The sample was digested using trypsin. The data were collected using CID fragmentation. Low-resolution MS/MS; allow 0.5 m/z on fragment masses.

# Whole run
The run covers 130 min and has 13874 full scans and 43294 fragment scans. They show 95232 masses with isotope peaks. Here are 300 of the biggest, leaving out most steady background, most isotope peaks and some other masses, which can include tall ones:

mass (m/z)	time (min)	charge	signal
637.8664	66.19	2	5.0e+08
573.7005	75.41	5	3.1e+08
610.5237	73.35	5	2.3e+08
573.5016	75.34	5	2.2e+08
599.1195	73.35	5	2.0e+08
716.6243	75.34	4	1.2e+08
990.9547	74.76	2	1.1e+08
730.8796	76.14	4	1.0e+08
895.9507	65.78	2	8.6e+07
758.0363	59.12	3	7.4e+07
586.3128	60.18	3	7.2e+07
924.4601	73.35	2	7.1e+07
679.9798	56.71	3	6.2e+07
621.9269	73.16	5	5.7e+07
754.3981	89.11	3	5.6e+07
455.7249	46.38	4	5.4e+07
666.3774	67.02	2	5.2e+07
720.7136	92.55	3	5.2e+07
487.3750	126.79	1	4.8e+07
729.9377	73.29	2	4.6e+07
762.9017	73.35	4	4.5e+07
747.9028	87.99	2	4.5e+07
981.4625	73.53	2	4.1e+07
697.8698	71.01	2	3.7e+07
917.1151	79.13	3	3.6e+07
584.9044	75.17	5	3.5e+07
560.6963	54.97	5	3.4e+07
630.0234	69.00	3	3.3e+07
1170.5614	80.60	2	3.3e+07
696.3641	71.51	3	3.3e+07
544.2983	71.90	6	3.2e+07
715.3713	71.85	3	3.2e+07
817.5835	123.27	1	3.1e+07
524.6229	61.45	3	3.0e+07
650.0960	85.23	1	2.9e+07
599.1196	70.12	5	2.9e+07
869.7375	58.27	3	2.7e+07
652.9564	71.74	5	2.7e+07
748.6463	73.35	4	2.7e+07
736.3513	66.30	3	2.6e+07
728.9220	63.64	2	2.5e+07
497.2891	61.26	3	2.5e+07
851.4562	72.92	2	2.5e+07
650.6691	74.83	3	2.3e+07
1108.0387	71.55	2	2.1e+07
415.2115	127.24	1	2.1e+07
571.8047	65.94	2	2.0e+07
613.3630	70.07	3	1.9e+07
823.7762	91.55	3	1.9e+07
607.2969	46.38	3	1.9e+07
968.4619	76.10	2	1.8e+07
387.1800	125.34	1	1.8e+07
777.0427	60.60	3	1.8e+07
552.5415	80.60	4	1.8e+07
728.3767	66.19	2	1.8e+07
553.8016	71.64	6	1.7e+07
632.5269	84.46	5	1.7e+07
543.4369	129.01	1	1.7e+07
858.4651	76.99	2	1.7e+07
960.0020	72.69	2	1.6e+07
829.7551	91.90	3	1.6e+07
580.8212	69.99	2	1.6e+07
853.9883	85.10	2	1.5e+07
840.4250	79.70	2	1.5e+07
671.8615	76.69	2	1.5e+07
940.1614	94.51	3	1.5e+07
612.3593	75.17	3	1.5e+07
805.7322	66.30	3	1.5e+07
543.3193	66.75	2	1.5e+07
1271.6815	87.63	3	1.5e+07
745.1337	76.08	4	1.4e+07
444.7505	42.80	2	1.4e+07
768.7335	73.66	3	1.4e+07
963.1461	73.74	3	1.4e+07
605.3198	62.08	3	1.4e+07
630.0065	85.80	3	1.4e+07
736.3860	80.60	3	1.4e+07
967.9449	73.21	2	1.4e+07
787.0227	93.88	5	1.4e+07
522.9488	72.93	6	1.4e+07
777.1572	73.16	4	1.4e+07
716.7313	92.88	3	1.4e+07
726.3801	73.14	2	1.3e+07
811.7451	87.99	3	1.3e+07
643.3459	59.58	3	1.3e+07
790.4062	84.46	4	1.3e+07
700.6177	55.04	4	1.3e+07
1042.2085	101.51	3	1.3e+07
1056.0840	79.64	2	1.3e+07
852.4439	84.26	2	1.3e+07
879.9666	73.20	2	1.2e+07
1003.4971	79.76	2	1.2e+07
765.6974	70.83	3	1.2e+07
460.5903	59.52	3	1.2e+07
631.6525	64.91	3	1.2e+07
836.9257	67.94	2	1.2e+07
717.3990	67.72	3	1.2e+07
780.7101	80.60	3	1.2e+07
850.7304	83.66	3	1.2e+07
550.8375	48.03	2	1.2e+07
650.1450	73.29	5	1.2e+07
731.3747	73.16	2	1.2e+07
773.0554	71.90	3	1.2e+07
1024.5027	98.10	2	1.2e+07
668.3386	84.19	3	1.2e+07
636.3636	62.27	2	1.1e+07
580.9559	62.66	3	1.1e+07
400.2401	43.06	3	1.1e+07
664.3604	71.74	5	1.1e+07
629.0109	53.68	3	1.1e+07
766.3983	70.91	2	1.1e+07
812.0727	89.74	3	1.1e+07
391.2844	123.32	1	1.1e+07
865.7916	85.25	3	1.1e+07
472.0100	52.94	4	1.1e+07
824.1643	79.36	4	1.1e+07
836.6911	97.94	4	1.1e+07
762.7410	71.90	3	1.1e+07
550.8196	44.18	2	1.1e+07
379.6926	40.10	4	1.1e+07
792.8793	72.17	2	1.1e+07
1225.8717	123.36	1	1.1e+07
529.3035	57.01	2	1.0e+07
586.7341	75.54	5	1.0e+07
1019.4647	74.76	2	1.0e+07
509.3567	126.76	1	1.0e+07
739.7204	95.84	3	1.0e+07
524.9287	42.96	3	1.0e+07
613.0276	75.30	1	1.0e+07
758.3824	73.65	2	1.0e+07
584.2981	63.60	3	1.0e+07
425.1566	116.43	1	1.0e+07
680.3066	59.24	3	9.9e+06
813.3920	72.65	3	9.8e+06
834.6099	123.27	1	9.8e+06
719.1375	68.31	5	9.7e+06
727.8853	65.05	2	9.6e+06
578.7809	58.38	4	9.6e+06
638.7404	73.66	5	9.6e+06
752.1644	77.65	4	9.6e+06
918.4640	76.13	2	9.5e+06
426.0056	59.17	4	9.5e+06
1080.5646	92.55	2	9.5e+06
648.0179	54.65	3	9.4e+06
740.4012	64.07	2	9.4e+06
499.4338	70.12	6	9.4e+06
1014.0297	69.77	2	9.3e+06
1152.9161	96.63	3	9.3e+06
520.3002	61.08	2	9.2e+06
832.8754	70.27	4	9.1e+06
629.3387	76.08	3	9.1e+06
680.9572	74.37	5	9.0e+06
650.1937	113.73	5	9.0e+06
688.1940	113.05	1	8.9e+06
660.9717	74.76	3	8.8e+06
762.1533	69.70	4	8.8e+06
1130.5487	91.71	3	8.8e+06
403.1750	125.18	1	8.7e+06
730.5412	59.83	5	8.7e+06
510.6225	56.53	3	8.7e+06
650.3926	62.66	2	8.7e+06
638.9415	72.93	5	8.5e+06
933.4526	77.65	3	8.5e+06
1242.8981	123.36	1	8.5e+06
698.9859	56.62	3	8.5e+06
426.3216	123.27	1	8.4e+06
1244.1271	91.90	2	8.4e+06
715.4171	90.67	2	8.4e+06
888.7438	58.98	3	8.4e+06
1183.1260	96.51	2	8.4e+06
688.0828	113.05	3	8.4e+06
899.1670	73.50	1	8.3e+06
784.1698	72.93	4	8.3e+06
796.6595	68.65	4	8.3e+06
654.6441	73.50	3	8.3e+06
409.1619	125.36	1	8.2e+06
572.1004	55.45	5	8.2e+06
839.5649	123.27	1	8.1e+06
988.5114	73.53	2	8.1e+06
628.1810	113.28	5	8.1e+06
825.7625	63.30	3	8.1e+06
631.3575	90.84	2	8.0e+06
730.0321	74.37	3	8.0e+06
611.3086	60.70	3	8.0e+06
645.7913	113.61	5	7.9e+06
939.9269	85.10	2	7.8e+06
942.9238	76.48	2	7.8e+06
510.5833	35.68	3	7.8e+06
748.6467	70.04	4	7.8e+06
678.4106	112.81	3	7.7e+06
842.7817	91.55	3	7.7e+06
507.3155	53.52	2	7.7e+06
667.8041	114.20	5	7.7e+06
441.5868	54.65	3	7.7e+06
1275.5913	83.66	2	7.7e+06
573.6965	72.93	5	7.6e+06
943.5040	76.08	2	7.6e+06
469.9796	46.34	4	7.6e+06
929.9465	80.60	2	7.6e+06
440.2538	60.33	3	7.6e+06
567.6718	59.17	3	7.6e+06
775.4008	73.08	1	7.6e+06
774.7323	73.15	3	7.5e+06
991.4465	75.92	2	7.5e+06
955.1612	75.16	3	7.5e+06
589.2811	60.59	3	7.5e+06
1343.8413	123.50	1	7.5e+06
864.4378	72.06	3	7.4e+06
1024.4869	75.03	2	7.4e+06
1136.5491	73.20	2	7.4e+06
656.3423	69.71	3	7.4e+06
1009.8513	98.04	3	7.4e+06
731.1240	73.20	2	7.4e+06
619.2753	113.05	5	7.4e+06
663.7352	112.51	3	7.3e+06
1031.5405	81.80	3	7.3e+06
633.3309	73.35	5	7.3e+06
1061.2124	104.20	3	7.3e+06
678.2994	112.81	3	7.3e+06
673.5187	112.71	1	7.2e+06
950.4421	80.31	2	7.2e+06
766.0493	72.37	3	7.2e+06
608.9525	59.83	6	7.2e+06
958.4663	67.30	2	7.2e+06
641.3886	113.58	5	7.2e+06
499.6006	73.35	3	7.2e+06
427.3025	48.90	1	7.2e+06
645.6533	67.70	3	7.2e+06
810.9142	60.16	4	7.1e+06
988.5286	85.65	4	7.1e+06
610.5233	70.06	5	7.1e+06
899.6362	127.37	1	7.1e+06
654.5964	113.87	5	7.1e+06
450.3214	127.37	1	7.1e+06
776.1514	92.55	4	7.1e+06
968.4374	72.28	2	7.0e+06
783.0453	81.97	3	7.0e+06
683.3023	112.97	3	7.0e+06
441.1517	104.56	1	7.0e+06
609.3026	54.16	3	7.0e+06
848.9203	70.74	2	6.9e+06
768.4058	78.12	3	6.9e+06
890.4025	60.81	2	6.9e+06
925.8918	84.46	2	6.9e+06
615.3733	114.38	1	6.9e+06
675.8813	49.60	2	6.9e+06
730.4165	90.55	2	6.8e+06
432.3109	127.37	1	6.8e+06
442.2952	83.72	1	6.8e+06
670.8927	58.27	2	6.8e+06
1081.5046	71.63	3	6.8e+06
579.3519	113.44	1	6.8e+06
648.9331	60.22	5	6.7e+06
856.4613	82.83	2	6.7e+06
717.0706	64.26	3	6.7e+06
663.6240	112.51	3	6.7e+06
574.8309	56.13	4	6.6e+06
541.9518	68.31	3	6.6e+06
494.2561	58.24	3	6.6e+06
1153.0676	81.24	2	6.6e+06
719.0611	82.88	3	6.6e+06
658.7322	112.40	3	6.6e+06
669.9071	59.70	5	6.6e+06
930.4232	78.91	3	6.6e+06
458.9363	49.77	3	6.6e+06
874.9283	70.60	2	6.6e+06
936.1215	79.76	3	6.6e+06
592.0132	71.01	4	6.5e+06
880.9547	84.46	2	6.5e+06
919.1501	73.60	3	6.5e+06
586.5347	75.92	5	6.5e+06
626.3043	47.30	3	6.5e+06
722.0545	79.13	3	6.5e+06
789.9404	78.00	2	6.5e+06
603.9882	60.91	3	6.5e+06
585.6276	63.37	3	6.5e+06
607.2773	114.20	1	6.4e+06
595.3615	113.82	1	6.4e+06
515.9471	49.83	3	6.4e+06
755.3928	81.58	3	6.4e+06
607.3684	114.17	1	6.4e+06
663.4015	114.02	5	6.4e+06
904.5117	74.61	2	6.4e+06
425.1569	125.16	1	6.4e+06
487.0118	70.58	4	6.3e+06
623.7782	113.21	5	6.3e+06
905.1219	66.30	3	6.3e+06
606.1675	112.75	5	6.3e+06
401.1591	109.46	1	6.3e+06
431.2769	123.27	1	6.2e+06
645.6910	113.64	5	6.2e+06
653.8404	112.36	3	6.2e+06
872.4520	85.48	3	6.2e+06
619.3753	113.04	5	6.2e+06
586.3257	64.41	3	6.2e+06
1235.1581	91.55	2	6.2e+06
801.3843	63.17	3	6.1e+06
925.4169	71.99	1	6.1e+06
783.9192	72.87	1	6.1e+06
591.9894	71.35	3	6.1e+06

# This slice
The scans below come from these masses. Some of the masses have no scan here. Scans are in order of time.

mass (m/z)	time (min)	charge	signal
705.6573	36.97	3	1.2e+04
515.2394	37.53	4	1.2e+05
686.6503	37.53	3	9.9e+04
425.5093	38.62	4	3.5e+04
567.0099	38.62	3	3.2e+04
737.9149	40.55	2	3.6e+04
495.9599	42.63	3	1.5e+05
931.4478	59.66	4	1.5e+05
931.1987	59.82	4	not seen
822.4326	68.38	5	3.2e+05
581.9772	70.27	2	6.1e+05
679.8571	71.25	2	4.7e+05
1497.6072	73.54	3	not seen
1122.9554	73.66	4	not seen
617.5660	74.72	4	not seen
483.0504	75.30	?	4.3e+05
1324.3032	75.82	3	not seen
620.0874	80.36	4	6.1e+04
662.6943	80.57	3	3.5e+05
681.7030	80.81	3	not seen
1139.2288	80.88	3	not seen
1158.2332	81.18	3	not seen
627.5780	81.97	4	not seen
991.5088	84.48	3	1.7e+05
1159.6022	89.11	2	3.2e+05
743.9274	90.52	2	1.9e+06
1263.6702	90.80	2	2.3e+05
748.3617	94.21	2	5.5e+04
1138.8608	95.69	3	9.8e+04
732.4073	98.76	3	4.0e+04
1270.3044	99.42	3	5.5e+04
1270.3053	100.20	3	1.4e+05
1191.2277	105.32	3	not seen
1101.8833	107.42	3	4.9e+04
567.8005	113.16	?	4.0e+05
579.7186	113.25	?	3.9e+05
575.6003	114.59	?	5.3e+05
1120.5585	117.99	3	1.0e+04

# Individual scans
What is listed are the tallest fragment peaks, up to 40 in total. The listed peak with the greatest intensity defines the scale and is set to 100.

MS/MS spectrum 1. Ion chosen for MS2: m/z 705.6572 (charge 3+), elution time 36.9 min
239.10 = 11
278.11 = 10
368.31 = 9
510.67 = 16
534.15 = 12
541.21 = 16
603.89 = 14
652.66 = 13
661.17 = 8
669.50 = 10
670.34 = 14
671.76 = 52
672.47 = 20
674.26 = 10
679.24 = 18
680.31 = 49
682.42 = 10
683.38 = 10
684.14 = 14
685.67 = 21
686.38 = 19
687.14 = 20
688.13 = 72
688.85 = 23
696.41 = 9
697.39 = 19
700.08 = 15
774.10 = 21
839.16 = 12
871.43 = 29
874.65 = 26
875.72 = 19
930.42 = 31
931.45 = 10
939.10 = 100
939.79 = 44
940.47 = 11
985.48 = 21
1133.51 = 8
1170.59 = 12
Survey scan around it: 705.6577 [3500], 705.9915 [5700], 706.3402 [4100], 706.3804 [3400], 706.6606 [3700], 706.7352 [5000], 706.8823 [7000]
Likeliest peptide: unassigned

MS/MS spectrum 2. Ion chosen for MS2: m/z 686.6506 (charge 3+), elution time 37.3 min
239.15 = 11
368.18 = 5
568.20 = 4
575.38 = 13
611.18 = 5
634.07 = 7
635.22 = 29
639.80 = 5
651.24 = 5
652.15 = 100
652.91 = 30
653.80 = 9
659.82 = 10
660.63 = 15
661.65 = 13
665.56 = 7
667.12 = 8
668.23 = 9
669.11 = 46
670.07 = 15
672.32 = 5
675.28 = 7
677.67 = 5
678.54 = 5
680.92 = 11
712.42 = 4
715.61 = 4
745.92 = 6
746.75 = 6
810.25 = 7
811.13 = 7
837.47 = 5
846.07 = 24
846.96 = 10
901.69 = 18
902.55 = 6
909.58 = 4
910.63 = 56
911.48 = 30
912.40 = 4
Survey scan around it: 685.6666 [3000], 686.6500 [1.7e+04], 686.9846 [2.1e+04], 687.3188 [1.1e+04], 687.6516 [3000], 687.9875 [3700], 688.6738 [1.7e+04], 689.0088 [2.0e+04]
Likeliest peptide: THEAEIVEGENHTYC(+57.02)IR
Match probability: 0.99
Alternative assignments: none
Fragment matches: 239.15 b2, 368.18 b3, 568.20 b5, 575.38 y9++, 611.18 y4, 639.80 y10++, 712.42 y5, 745.92 y12++, 810.25 y13++, 846.07 y14++, 901.69 y15-H2O++, 909.58 b8, 910.63 y15++

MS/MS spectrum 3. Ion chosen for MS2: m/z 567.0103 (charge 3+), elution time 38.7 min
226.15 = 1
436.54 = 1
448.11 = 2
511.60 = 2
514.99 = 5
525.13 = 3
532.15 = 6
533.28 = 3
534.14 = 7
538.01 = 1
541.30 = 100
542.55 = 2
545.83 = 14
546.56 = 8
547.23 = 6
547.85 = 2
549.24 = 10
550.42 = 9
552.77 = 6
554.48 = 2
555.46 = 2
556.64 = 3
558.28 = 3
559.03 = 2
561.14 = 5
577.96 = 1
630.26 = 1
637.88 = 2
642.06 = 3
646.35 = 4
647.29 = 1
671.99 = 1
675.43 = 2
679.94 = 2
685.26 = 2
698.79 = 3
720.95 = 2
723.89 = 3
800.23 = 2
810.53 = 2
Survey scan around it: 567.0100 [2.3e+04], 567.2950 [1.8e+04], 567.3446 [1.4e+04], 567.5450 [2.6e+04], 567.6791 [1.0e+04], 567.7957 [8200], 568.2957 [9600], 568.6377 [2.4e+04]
Likeliest peptide: VGFLKPVSPKPTSLTK
Match probability: 0.99
Alternative assignments: none
Fragment matches: 534.14 y15+++, 549.24 y5, 561.14 p-H2O+++, 642.06 y12++, 646.35 y6, 647.29 y6 isotope

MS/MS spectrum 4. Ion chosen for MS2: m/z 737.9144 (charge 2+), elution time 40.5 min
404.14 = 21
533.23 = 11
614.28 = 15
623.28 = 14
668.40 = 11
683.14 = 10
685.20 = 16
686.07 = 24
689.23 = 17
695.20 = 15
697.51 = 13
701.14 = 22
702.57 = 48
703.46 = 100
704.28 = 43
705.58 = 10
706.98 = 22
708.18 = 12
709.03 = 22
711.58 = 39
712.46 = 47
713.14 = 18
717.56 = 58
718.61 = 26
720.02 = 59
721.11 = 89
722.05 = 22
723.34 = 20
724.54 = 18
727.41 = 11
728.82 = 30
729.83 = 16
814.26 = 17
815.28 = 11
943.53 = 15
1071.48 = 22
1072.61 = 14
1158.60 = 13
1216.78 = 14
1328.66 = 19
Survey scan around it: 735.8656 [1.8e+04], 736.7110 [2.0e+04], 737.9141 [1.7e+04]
Likeliest peptide: no reliable match

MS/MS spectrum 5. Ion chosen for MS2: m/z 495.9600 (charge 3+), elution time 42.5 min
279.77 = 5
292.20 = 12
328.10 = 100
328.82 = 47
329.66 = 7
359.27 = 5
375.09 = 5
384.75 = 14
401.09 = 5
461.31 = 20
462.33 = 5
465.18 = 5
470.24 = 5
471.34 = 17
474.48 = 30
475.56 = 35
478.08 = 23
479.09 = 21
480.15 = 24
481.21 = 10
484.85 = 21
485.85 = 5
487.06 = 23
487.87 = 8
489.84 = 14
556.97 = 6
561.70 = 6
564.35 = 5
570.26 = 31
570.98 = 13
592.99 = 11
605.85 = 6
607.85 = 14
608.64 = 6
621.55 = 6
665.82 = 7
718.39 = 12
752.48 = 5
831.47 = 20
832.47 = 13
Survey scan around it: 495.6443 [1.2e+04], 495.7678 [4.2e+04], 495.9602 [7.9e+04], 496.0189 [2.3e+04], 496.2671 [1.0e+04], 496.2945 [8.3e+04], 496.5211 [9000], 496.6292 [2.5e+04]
Likeliest peptide: (+57.02)-LRRGDLPFVVTR
Match probability: 0.60
Alternative assignments: LRRGD(+57.02)LPFVVTR, probability 0.15; anything else, probability 0.25
The doubt is over which residue is modified.
Fragment matches for the first candidate: 328.10 b5++, 375.09 y3, 384.75 b6++, 605.85 b10++, 718.39 y6, 831.47 y7, 832.47 y7 isotope

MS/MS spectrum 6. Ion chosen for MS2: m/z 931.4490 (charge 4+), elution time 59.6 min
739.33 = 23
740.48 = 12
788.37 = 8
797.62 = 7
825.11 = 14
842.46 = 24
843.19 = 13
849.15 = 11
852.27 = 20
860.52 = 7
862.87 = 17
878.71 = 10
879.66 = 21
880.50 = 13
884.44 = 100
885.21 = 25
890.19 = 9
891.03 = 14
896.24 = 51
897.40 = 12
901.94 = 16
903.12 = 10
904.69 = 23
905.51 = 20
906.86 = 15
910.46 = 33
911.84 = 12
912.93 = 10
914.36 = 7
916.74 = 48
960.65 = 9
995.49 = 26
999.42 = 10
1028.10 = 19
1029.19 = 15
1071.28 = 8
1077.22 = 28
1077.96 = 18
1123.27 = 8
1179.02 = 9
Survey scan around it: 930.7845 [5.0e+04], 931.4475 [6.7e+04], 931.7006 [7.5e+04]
Likeliest peptide: not identified

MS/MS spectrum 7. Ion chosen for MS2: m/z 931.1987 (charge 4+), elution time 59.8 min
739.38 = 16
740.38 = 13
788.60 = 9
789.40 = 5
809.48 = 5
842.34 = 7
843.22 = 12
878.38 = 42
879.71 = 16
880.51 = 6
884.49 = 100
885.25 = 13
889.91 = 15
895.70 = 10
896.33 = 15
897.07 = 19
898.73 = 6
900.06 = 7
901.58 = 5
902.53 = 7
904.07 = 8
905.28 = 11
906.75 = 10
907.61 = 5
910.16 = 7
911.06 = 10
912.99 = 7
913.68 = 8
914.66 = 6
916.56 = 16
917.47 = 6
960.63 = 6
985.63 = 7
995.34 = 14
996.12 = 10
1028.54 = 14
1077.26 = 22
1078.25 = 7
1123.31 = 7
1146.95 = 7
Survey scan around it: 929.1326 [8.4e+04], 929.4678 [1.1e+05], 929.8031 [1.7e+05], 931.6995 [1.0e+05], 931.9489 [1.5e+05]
Likeliest peptide: GMPAHFSDSAQTEAC(+57.02)YHMLSRPQPAPDPLLLQR
Match probability: 0.60
Alternative assignments: anything else, probability 0.40
Fragment matches: 739.38 y6, 788.60 y20+++, 843.22 b8, 916.56 y16++, 995.34 b27+++

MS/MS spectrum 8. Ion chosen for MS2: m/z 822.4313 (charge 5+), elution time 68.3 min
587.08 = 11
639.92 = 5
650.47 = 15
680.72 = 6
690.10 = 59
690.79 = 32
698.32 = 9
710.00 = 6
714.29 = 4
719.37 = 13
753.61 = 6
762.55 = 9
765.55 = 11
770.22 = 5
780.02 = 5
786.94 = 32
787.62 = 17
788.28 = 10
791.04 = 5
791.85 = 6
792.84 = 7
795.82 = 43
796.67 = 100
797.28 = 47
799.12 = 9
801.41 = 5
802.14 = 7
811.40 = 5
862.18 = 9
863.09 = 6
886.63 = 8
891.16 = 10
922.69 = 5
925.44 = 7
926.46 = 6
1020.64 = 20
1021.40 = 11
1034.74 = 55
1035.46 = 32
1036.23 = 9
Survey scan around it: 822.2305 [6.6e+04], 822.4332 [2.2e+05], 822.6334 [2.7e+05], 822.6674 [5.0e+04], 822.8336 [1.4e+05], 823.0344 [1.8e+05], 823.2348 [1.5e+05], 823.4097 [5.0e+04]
Likeliest peptide: unknown

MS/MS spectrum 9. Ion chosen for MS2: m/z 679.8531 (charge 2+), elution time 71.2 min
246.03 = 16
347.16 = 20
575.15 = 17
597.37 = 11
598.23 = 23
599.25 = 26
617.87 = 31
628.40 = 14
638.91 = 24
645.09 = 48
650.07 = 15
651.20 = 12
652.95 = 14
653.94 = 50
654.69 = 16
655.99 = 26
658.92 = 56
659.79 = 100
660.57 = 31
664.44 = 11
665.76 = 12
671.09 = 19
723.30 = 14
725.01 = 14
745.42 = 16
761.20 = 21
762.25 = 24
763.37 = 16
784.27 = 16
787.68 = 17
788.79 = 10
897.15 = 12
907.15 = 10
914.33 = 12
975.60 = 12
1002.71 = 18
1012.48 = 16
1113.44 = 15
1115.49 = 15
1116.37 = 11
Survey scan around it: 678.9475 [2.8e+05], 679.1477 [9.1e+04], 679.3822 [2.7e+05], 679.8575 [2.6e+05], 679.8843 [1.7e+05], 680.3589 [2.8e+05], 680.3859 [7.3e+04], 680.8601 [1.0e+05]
Likeliest peptide: EKVLEDC(+57.02)QLPK
Match probability: 0.70
Alternative assignments: ELEIEERERR, probability 0.05; anything else, probability 0.25
Another sequence also explains some of the peaks.
Fragment matches for the first candidate: 599.25 b5, 645.09 y5, 671.09 p-H2O++, 1115.49 b9, 1116.37 b9 isotope

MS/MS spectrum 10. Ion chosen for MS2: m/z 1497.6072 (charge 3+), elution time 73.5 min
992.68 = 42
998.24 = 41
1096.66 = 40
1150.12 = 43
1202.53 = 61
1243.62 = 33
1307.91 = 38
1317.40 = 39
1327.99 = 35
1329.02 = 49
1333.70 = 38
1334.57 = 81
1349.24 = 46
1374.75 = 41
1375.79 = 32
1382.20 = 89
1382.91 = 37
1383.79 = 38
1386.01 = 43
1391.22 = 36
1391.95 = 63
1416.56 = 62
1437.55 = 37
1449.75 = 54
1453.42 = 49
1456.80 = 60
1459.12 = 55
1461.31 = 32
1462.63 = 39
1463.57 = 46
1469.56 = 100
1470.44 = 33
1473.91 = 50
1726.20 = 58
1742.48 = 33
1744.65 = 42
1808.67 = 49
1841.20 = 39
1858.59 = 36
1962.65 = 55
Likeliest peptide: DSDGDGRGDAC(+57.02)KDDFDHDNVPDIDDIC(+57.02)PENFDISETDFR with an M+2 precursor
Match probability: 0.60
Alternative assignments: anything else, probability 0.40
Fragment matches: 1096.66 b20++, 1202.53 b22++, 1349.24 b13, 1382.20 y23++, 1391.22 y36+++, 1469.56 y12, 1470.44 y12 isotope, 1742.48 y14

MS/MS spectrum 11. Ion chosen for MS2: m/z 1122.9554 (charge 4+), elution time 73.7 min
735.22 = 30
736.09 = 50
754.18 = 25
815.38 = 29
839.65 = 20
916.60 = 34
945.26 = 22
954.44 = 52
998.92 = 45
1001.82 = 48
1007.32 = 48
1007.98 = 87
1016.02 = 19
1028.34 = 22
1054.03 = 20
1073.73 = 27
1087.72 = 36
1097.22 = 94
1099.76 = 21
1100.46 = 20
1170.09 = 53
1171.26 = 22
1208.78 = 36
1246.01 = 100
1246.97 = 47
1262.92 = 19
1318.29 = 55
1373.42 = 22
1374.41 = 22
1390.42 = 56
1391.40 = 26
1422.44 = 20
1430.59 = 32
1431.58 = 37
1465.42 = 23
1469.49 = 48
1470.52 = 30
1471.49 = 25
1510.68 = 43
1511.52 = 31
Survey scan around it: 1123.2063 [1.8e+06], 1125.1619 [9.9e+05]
Likeliest peptide: DSDGDGRGDAC(+57.02)KDDFDHDNVPDIDDIC(+57.02)PENFDISETDFR
Match probability: 0.60
Alternative assignments: anything else, probability 0.40
Fragment matches: 754.18 y6, 815.38 y13++, 916.60 b25+++, 1170.09 b31+++, 1246.01 b33+++, 1262.92 y32+++, 1430.59 b26++, 1469.49 y12, 1470.52 y12 isotope, 1510.68 b27++

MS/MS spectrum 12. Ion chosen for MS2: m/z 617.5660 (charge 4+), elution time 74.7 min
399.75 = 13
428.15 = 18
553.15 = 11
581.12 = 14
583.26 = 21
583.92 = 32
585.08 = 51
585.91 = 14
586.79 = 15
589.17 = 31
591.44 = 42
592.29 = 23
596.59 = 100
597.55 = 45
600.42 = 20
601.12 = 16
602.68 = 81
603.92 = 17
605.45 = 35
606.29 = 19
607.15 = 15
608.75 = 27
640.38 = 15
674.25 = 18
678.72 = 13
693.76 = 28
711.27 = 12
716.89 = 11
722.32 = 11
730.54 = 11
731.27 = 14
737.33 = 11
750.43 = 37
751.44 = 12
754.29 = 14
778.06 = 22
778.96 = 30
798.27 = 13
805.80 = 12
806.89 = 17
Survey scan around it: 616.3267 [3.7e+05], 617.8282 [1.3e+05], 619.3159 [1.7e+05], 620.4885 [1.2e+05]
Likeliest peptide: not identified

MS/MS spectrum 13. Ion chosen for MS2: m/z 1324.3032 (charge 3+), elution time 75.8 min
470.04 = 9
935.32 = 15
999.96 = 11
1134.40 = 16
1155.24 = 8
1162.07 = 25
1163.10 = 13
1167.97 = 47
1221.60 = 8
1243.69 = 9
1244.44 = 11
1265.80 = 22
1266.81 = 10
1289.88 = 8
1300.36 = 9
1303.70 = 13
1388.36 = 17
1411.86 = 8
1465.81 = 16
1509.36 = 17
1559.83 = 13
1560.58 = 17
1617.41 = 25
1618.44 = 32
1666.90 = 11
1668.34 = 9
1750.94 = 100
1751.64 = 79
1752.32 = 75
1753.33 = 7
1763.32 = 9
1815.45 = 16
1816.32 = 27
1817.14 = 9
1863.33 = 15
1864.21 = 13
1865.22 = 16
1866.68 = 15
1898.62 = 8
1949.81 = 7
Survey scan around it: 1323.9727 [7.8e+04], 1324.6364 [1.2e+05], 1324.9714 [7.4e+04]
Likeliest peptide: LQVEPAVDTSGVQC(+57.02)YGPGIEGQGVFREATTEFSVDAR with an M+1 precursor
Match probability: 0.90
Alternative assignments: none
Fragment matches: 470.04 b4, 935.32 y17++ or b9-H2O, 999.96 y18++, 1134.40 b22-H2O++, 1162.07 y22++, 1167.97 y33+++, 1221.60 b24++, 1243.69 y23++ or y35+++, 1465.81 y27++, 1509.36 y28++, 1559.83 y29++, 1617.41 y30++, 1666.90 y31++ or y15-H2O, 1750.94 y33++, 1815.45 y34++, 1863.33 b35++, 1898.62 b36++

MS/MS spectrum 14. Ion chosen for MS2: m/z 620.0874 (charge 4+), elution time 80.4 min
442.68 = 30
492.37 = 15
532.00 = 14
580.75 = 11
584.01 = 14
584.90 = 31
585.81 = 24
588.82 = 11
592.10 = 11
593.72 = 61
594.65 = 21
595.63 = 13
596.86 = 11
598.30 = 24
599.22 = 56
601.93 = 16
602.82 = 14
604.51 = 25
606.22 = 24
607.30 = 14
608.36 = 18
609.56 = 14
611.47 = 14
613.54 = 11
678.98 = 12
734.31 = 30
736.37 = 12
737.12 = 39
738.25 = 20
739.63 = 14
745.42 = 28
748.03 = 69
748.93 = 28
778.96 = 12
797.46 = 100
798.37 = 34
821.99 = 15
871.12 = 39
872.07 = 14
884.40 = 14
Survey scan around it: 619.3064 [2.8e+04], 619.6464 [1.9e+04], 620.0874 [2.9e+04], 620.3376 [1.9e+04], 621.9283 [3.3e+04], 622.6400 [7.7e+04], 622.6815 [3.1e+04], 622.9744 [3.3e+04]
Likeliest peptide: GSVSLKELNARPLEVFMC(+57.02)SVLK
Match probability: 0.90
Alternative assignments: none
Fragment matches: 606.22 y5, 613.54 y10++, 737.12 y6, 738.25 y6 isotope, 748.03 b14++, 797.46 b15++, 871.12 b16++, 884.40 y7

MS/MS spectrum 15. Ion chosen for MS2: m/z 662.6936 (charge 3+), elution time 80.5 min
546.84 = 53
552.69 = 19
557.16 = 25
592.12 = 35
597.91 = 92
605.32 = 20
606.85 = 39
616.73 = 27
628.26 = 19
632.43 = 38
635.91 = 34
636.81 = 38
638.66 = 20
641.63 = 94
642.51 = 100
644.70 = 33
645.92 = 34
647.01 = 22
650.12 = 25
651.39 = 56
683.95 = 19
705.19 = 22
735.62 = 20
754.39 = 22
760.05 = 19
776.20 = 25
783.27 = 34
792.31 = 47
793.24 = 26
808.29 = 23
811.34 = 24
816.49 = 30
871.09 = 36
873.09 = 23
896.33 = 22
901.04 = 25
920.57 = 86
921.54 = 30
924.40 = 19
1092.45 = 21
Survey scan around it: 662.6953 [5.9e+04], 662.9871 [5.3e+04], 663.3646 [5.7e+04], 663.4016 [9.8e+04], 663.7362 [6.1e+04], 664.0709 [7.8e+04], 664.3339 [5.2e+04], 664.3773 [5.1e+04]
Likeliest peptide: IGIASQALGIAQASLDC(+57.02)AVK
Match probability: 0.90
Alternative assignments: none
Fragment matches: 592.12 y5, 597.91 b13++, 616.73 y12++, 632.43 b14-H2O++, 641.63 b14++, 705.19 y6, 754.39 b8, 792.31 y7, 793.24 y7 isotope, 811.34 b9, 816.49 y16++, 871.09 b18++, 920.57 b19++, 924.40 b10

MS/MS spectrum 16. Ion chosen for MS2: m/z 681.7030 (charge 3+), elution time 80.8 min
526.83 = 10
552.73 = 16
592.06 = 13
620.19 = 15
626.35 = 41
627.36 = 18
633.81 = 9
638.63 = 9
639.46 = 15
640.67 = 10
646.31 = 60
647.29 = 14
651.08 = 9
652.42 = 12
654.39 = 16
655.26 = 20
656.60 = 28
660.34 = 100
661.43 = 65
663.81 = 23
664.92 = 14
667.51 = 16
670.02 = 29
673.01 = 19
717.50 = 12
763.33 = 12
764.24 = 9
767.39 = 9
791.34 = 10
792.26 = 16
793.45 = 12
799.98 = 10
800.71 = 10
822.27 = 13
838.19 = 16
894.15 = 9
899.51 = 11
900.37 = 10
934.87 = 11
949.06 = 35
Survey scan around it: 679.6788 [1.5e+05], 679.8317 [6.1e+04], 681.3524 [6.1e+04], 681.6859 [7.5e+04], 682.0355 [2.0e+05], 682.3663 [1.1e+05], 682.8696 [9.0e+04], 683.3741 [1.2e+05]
Likeliest peptide: (+57.02)-IGIASQALGIAQASLDC(+57.02)AVK
Match probability: 0.30
Alternative assignments: anything else, probability 0.70
Fragment matches: 526.83 b11++, 592.06 y5, 626.35 b13++, 670.02 b14++, 792.26 y7, 899.51 b18++ or y18-H2O++, 949.06 b19++

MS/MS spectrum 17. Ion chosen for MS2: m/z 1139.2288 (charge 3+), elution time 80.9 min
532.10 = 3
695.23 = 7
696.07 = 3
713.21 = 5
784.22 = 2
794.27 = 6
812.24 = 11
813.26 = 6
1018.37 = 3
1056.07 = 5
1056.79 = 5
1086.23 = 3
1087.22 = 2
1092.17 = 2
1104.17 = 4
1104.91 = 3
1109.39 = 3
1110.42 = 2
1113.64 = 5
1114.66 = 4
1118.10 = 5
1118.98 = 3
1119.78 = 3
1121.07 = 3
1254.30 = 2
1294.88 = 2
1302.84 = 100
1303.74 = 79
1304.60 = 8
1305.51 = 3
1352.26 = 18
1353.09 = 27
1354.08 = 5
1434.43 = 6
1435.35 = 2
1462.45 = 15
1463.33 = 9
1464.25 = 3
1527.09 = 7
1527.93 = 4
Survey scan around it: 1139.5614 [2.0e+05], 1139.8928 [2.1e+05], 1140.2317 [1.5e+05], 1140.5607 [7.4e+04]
Likeliest peptide: SYIEGYVPSQADVAVFEAVSGPPPADLC(+57.02)HALR
Match probability: 0.60
Alternative assignments: anything else, probability 0.40
Fragment matches: 532.10 b5-H2O, 695.23 b6-H2O, 696.07 b6-H2O isotope, 713.21 b6, 794.27 b7-H2O, 812.24 b7, 813.26 b7 isotope, 1254.30 y24++, 1302.84 y25++, 1352.26 y26++, 1462.45 y28++

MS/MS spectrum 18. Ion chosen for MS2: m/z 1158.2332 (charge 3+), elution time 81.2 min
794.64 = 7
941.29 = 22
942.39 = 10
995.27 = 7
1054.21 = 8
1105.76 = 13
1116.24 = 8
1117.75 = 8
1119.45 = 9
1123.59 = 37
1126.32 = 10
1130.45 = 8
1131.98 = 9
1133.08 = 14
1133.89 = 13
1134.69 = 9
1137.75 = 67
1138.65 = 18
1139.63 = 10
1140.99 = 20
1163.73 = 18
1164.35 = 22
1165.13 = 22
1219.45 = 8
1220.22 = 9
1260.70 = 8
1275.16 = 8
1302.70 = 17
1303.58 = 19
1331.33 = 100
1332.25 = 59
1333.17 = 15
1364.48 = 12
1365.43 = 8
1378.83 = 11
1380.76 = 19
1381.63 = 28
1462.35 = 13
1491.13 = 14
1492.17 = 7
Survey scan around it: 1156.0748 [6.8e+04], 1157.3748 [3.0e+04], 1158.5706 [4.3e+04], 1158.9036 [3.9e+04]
Likeliest peptide: SYIEGYVPSQADVAVFEAVSGPPPADLC(+57.02)H(+57.02)ALR
Match probability: 0.20
Alternative assignments: SYIEGYVPSQADVAVFEAVSGPPPAD(+57.02)LC(+57.02)HALR, probability 0.05; anything else, probability 0.75
The doubt is over which residue is modified.
Fragment matches for the first candidate: 941.29 y7, 942.39 y7 isotope, 1303.58 y11, 1331.33 y25++, 1380.76 y26++ or b27++, 1381.63 a13, 1462.35 y27++, 1491.13 y28++

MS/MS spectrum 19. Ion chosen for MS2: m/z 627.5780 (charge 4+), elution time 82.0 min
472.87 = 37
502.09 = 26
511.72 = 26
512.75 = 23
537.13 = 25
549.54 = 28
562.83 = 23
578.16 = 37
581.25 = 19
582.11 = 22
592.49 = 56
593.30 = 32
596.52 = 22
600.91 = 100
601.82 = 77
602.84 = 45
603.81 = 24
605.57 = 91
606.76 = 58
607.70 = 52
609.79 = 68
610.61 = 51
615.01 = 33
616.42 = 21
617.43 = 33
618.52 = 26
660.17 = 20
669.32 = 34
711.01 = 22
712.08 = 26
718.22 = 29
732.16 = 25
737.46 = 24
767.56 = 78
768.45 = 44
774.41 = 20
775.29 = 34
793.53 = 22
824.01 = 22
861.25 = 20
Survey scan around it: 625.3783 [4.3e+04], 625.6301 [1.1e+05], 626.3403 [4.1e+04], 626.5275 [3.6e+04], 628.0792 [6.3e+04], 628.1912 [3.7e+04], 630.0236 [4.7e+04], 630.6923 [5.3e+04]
Likeliest peptide: (+57.02)-IC(+57.02)KPLHELIMQLLEETPEEK
Match probability: 0.20
Alternative assignments: IC(+57.02)KPLH(+57.02)ELIMQLLEETPEEK, probability 0.05; anything else, probability 0.75
The doubt is over which residue is modified.
Fragment matches for the first candidate: 502.09 y4, 581.25 b9++, 669.32 b5, 711.01 b11++, 732.16 y6, 767.56 b12++, 824.01 b13++, 861.25 y7

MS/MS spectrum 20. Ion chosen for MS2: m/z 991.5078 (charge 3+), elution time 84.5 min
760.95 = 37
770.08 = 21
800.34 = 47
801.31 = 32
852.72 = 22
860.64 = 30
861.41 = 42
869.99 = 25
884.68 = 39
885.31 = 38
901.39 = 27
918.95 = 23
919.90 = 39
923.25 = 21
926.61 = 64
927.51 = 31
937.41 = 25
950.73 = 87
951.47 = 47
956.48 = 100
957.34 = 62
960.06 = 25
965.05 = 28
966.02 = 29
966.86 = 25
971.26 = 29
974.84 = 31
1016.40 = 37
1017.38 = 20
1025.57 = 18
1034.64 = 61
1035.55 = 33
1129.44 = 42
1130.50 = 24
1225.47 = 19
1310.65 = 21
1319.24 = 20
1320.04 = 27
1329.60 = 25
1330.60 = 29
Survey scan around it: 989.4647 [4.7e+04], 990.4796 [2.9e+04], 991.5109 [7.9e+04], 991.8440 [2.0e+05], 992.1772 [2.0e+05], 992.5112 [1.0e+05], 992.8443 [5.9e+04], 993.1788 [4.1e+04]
Likeliest peptide: (+57.02)-FMC(+57.02)AQLPNPVLDSISIIDTPGILSGEK
Match probability: 0.35
Alternative assignments: anything else, probability 0.65
Fragment matches: 800.34 y8, 901.39 y9, 1016.40 y10, 1017.38 y10 isotope, 1025.57 y20-H2O++, 1034.64 y20++, 1129.44 y11, 1130.50 y11 isotope, 1319.24 y25++, 1329.60 y13

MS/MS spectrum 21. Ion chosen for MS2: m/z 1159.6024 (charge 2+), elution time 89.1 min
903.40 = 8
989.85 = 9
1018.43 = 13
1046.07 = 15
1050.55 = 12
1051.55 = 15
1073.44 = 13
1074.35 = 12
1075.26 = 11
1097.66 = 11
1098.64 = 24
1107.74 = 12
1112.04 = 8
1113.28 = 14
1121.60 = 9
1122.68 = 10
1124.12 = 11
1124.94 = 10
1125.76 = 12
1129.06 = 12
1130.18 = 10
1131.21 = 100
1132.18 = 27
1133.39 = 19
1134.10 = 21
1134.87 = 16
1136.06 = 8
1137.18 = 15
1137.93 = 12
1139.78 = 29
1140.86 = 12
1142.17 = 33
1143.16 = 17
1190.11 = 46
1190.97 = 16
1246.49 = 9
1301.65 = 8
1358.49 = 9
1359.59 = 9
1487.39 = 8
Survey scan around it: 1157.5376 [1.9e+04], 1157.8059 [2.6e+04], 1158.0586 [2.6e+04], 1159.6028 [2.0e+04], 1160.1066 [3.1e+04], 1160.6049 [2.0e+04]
Likeliest peptide: unidentified

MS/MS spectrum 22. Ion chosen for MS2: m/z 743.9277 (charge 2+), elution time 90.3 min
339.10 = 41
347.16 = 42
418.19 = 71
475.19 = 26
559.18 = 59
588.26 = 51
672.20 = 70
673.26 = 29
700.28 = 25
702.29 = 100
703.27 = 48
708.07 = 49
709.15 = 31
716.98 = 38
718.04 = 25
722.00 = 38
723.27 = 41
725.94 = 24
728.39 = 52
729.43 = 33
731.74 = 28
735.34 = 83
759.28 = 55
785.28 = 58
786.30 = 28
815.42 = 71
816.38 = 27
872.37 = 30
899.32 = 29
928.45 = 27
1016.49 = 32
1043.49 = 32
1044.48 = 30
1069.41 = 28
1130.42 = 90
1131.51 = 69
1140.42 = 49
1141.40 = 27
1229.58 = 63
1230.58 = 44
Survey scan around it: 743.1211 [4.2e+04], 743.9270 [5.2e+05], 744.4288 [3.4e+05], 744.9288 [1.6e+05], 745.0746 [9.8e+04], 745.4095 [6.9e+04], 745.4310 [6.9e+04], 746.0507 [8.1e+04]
Likeliest peptide: (+57.02)-ISVSDLINGIASLK
Match probability: 0.70
Alternative assignments: anything else, probability 0.30
Fragment matches: 339.10 b3-H2O, 347.16 y3, 418.19 y4, 559.18 b5, 588.26 y6, 672.20 b6, 673.26 b6 isotope, 702.29 y7, 703.27 y7 isotope, 785.28 b7, 786.30 b7 isotope, 815.42 y8, 816.38 y8 isotope, 899.32 b8, 928.45 y9, 1043.49 y10, 1069.41 b10, 1130.42 y11, 1131.51 y11 isotope, 1140.42 b11, 1141.40 b11 isotope, 1229.58 y12, 1230.58 y12 isotope

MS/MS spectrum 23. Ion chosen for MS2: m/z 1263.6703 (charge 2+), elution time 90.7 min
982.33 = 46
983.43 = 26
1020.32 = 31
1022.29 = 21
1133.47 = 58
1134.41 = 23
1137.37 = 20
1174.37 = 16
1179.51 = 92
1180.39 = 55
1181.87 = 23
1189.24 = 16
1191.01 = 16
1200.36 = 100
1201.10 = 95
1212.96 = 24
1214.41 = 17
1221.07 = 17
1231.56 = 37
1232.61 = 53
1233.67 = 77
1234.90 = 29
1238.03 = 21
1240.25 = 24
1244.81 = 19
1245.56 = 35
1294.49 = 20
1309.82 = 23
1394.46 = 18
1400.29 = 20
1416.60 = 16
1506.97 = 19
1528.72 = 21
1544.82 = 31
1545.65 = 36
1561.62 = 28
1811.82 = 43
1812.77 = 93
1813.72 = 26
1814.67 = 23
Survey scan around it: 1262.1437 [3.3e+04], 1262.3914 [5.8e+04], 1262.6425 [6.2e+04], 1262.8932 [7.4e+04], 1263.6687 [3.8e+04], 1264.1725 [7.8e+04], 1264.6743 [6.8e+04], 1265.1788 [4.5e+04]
Likeliest peptide: GVAALTSDPAVQAIVLD(+57.02)TASDVLDK
Match probability: 0.15
Alternative assignments: GVAALTSDPAVQAIVLDTASD(+57.02)VLDK, probability 0.10; GVAALTSDPAVQAIVLDTASDVLD(+57.02)K, probability 0.10; anything else, probability 0.65
The doubt is over which residue is modified.
Fragment matches for the first candidate: 982.33 b11, 983.43 b11 isotope, 1020.32 y9, 1133.47 y10, 1134.41 y10 isotope, 1232.61 y11, 1294.49 b14, 1416.60 y13, 1506.97 b16, 1544.82 y14, 1545.65 y14 isotope, 1811.82 y17

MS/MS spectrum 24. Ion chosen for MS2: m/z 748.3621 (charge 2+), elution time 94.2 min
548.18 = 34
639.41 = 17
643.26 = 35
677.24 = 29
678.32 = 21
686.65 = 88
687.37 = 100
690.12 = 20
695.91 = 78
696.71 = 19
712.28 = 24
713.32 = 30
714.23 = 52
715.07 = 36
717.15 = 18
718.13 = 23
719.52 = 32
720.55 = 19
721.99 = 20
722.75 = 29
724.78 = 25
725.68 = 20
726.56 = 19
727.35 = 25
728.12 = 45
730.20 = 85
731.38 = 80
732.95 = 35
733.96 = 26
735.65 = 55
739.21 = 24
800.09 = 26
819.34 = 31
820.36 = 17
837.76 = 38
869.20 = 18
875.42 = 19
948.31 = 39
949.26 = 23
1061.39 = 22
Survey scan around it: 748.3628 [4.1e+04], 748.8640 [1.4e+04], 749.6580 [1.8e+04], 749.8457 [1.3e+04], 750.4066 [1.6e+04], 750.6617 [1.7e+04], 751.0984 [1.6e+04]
Likeliest peptide: TAFDEAIAELDTLS
Match probability: 0.55
Alternative assignments: anything else, probability 0.45
Fragment matches: 548.18 y5, 677.24 y6, 739.21 p-H2O++, 819.34 b8, 820.36 b8 isotope, 948.31 b9, 949.26 b9 isotope, 1061.39 y10 or b10

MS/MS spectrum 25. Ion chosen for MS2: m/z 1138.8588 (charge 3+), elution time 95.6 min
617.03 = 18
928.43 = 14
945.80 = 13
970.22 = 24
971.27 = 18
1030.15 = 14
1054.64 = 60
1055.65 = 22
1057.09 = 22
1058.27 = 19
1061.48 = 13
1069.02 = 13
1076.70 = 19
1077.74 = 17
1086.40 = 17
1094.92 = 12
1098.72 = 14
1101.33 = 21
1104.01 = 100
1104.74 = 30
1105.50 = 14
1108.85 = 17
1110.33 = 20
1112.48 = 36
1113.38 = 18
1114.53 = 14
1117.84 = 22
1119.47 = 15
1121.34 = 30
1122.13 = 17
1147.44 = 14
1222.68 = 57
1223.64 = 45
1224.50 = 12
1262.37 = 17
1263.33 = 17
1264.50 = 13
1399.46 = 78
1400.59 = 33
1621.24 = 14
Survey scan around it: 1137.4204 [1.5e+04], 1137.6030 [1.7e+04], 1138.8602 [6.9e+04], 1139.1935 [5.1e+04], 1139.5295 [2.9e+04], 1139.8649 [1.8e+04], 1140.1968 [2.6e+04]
Likeliest peptide: DIEQMPQQPTYVQALFDFDPQEDGELGFR with an M+1 precursor
Match probability: 0.55
Alternative assignments: anything else, probability 0.45
Fragment matches: 617.03 b5, 928.43 y16++, 945.80 b16++, 970.22 b8, 971.27 b8 isotope, 1076.70 b18++, 1147.44 y10, 1222.68 y21++, 1262.37 y11, 1399.46 y24++

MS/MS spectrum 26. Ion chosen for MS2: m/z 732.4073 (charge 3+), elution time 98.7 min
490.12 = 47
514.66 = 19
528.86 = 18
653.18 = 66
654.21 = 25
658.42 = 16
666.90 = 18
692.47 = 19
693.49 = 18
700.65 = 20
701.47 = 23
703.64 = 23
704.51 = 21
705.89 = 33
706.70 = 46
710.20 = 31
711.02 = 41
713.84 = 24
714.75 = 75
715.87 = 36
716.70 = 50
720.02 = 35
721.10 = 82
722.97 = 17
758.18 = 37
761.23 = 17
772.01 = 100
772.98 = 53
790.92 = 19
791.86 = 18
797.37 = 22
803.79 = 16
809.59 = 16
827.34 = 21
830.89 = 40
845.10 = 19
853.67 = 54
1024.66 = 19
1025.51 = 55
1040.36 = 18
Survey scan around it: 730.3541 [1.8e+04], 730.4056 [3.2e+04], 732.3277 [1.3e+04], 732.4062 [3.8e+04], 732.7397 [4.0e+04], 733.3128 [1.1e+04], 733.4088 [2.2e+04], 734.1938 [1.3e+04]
Likeliest peptide: LDFNLVRVVVC(+57.02)NLYPFVK
Match probability: 0.99
Alternative assignments: none
Fragment matches: 490.12 y4 or b4, 528.86 b9++, 653.18 y5, 654.21 y5 isotope, 658.42 b11++, 772.01 b13++, 797.37 y13++, 853.67 y14++ or b14++, 1025.51 b17++, 1040.36 y8

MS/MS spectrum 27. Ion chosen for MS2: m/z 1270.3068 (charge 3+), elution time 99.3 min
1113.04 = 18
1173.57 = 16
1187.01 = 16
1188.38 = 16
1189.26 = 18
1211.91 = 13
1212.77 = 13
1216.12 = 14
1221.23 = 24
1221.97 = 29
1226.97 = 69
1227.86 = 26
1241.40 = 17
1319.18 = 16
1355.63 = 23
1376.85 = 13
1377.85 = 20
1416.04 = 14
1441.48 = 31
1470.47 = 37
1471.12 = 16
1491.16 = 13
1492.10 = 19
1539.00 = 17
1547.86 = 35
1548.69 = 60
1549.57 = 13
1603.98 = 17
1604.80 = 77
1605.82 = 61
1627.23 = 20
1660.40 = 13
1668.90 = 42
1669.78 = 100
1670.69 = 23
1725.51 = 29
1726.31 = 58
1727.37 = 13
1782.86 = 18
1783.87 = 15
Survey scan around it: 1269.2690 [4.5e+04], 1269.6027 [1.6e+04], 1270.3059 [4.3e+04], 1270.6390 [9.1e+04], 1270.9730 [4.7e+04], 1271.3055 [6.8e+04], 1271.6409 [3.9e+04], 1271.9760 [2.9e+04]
Likeliest peptide: none found

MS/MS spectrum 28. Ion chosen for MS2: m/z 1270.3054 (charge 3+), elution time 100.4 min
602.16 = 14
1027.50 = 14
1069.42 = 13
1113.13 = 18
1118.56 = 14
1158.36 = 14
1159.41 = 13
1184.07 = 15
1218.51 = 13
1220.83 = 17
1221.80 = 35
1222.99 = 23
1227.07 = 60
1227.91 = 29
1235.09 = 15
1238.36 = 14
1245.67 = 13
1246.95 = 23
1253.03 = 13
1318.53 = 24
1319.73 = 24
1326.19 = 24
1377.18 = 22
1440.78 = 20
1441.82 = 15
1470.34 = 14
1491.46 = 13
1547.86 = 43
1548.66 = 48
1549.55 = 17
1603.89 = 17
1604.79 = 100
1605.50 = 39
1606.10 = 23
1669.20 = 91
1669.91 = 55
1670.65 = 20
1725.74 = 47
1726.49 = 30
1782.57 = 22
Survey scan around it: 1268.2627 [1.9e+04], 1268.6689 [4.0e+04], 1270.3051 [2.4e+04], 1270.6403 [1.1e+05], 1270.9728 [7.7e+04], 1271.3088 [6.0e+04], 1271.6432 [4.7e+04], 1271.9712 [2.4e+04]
Likeliest peptide: not identified

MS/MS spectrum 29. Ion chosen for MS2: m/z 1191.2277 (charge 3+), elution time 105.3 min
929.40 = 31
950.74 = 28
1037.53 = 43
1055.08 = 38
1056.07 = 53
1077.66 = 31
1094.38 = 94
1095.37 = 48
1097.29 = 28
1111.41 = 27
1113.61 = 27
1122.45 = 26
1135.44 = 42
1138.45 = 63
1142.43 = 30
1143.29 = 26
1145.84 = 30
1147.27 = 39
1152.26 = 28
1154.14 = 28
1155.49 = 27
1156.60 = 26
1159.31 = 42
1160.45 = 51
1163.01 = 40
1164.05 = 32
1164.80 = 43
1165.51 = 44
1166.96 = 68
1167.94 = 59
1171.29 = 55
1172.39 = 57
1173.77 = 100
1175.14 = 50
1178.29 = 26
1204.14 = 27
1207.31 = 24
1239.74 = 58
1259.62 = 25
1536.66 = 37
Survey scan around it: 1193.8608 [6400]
Likeliest peptide: LNGTDPEDVIRNAFAC(+57.02)FDEEAIGTIQEDYLR
Match probability: 0.60
Alternative assignments: anything else, probability 0.40
Fragment matches: 1037.53 y8, 1094.38 y9, 1095.37 y9 isotope, 1239.74 b22++, 1536.66 y13

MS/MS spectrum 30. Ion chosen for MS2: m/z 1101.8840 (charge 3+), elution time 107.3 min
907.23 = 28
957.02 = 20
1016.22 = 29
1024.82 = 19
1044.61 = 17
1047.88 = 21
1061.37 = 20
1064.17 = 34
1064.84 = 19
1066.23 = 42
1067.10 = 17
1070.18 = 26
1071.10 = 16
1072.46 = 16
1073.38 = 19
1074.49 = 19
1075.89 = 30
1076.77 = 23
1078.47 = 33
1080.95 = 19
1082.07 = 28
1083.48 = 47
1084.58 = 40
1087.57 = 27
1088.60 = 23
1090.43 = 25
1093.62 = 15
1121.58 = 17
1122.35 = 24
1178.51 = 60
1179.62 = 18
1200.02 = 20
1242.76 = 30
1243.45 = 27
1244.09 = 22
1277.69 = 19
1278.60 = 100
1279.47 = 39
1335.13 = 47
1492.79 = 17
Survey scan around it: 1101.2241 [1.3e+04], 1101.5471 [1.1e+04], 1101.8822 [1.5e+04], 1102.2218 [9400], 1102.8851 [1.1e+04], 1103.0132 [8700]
Likeliest peptide: TAFDEAIAELDTLSEESYKDSTLIMQLLR with an M+1 precursor
Match probability: 0.35
Alternative assignments: anything else, probability 0.65
Fragment matches: 957.02 y16++ or y25+++, 1061.37 b10, 1064.17 y18++, 1074.49 y9, 1121.58 y19++, 1178.51 y20++, 1242.76 y21++, 1277.69 b12, 1278.60 y22++, 1335.13 y23++

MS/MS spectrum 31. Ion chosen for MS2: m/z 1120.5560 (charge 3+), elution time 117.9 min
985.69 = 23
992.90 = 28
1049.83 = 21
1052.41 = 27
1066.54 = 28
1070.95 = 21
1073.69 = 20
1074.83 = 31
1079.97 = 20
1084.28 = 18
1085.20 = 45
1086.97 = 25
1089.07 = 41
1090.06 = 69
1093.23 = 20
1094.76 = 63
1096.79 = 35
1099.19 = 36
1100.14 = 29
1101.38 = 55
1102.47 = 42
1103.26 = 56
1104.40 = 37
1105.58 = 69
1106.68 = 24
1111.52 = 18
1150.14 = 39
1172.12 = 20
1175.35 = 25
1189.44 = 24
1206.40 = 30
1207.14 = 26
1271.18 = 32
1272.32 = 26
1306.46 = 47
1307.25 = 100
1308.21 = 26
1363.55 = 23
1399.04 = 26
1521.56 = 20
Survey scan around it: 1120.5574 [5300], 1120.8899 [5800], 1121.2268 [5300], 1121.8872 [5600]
Likeliest peptide: TAFDEAIAELDTLSE(+57.02)ESYKDSTLIMQLLR
Match probability: 0.10
Alternative assignments: TAFDEAIAELDTLSEE(+57.02)SYKDSTLIMQLLR, probability 0.10; TAFDEAIAELDTLSEESYK(+57.02)DSTLIMQLLR, probability 0.05; TAFDEAIAELDTLSEESYKD(+57.02)STLIMQLLR, probability 0.05; anything else, probability 0.70
The doubt is over which residue is modified.
Fragment matches for the first candidate: 985.69 y16++, 1074.83 y9, 1150.14 y19++, 1189.44 y10, 1271.18 y21++, 1306.46 y22++, 1363.55 y23++, 1399.04 y24++

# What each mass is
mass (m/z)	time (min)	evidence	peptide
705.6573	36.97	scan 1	unknown
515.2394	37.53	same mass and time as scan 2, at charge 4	THEAEIVEGENHTYC(+57.02)IR
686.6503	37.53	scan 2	THEAEIVEGENHTYC(+57.02)IR
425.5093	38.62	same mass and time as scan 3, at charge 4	VGFLKPVSPKPTSLTK
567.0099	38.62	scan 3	VGFLKPVSPKPTSLTK
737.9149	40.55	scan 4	unknown
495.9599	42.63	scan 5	(+57.02)-LRRGDLPFVVTR (uncertain)
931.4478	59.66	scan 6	unknown
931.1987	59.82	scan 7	GMPAHFSDSAQTEAC(+57.02)YHMLSRPQPAPDPLLLQR (uncertain)
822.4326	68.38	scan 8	unknown
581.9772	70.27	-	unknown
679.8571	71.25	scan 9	EKVLEDC(+57.02)QLPK (uncertain)
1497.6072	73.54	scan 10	DSDGDGRGDAC(+57.02)KDDFDHDNVPDIDDIC(+57.02)PENFDISETDFR with an M+2 precursor (uncertain)
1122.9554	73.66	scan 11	DSDGDGRGDAC(+57.02)KDDFDHDNVPDIDDIC(+57.02)PENFDISETDFR (uncertain)
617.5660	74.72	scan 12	unknown
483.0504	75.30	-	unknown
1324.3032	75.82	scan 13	LQVEPAVDTSGVQC(+57.02)YGPGIEGQGVFREATTEFSVDAR with an M+1 precursor
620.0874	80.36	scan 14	GSVSLKELNARPLEVFMC(+57.02)SVLK
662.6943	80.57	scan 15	IGIASQALGIAQASLDC(+57.02)AVK
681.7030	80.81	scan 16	(+57.02)-IGIASQALGIAQASLDC(+57.02)AVK (only a guess)
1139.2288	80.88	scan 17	SYIEGYVPSQADVAVFEAVSGPPPADLC(+57.02)HALR (uncertain)
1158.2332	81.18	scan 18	SYIEGYVPSQADVAVFEAVSGPPPADLC(+57.02)H(+57.02)ALR (only a guess)
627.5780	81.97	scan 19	(+57.02)-IC(+57.02)KPLHELIMQLLEETPEEK (only a guess)
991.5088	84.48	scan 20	(+57.02)-FMC(+57.02)AQLPNPVLDSISIIDTPGILSGEK (only a guess)
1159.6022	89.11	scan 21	unknown
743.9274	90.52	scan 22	(+57.02)-ISVSDLINGIASLK (uncertain)
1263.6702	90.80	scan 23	GVAALTSDPAVQAIVLD(+57.02)TASDVLDK (only a guess)
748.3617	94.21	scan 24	TAFDEAIAELDTLS (uncertain)
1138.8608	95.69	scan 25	DIEQMPQQPTYVQALFDFDPQEDGELGFR with an M+1 precursor (uncertain)
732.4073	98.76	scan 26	LDFNLVRVVVC(+57.02)NLYPFVK
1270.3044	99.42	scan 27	unknown
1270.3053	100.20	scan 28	unknown
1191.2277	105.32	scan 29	LNGTDPEDVIRNAFAC(+57.02)FDEEAIGTIQEDYLR (uncertain)
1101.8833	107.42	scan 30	TAFDEAIAELDTLSEESYKDSTLIMQLLR with an M+1 precursor (only a guess)
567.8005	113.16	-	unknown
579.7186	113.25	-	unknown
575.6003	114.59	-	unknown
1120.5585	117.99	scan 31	TAFDEAIAELDTLSE(+57.02)ESYKDSTLIMQLLR (only a guess)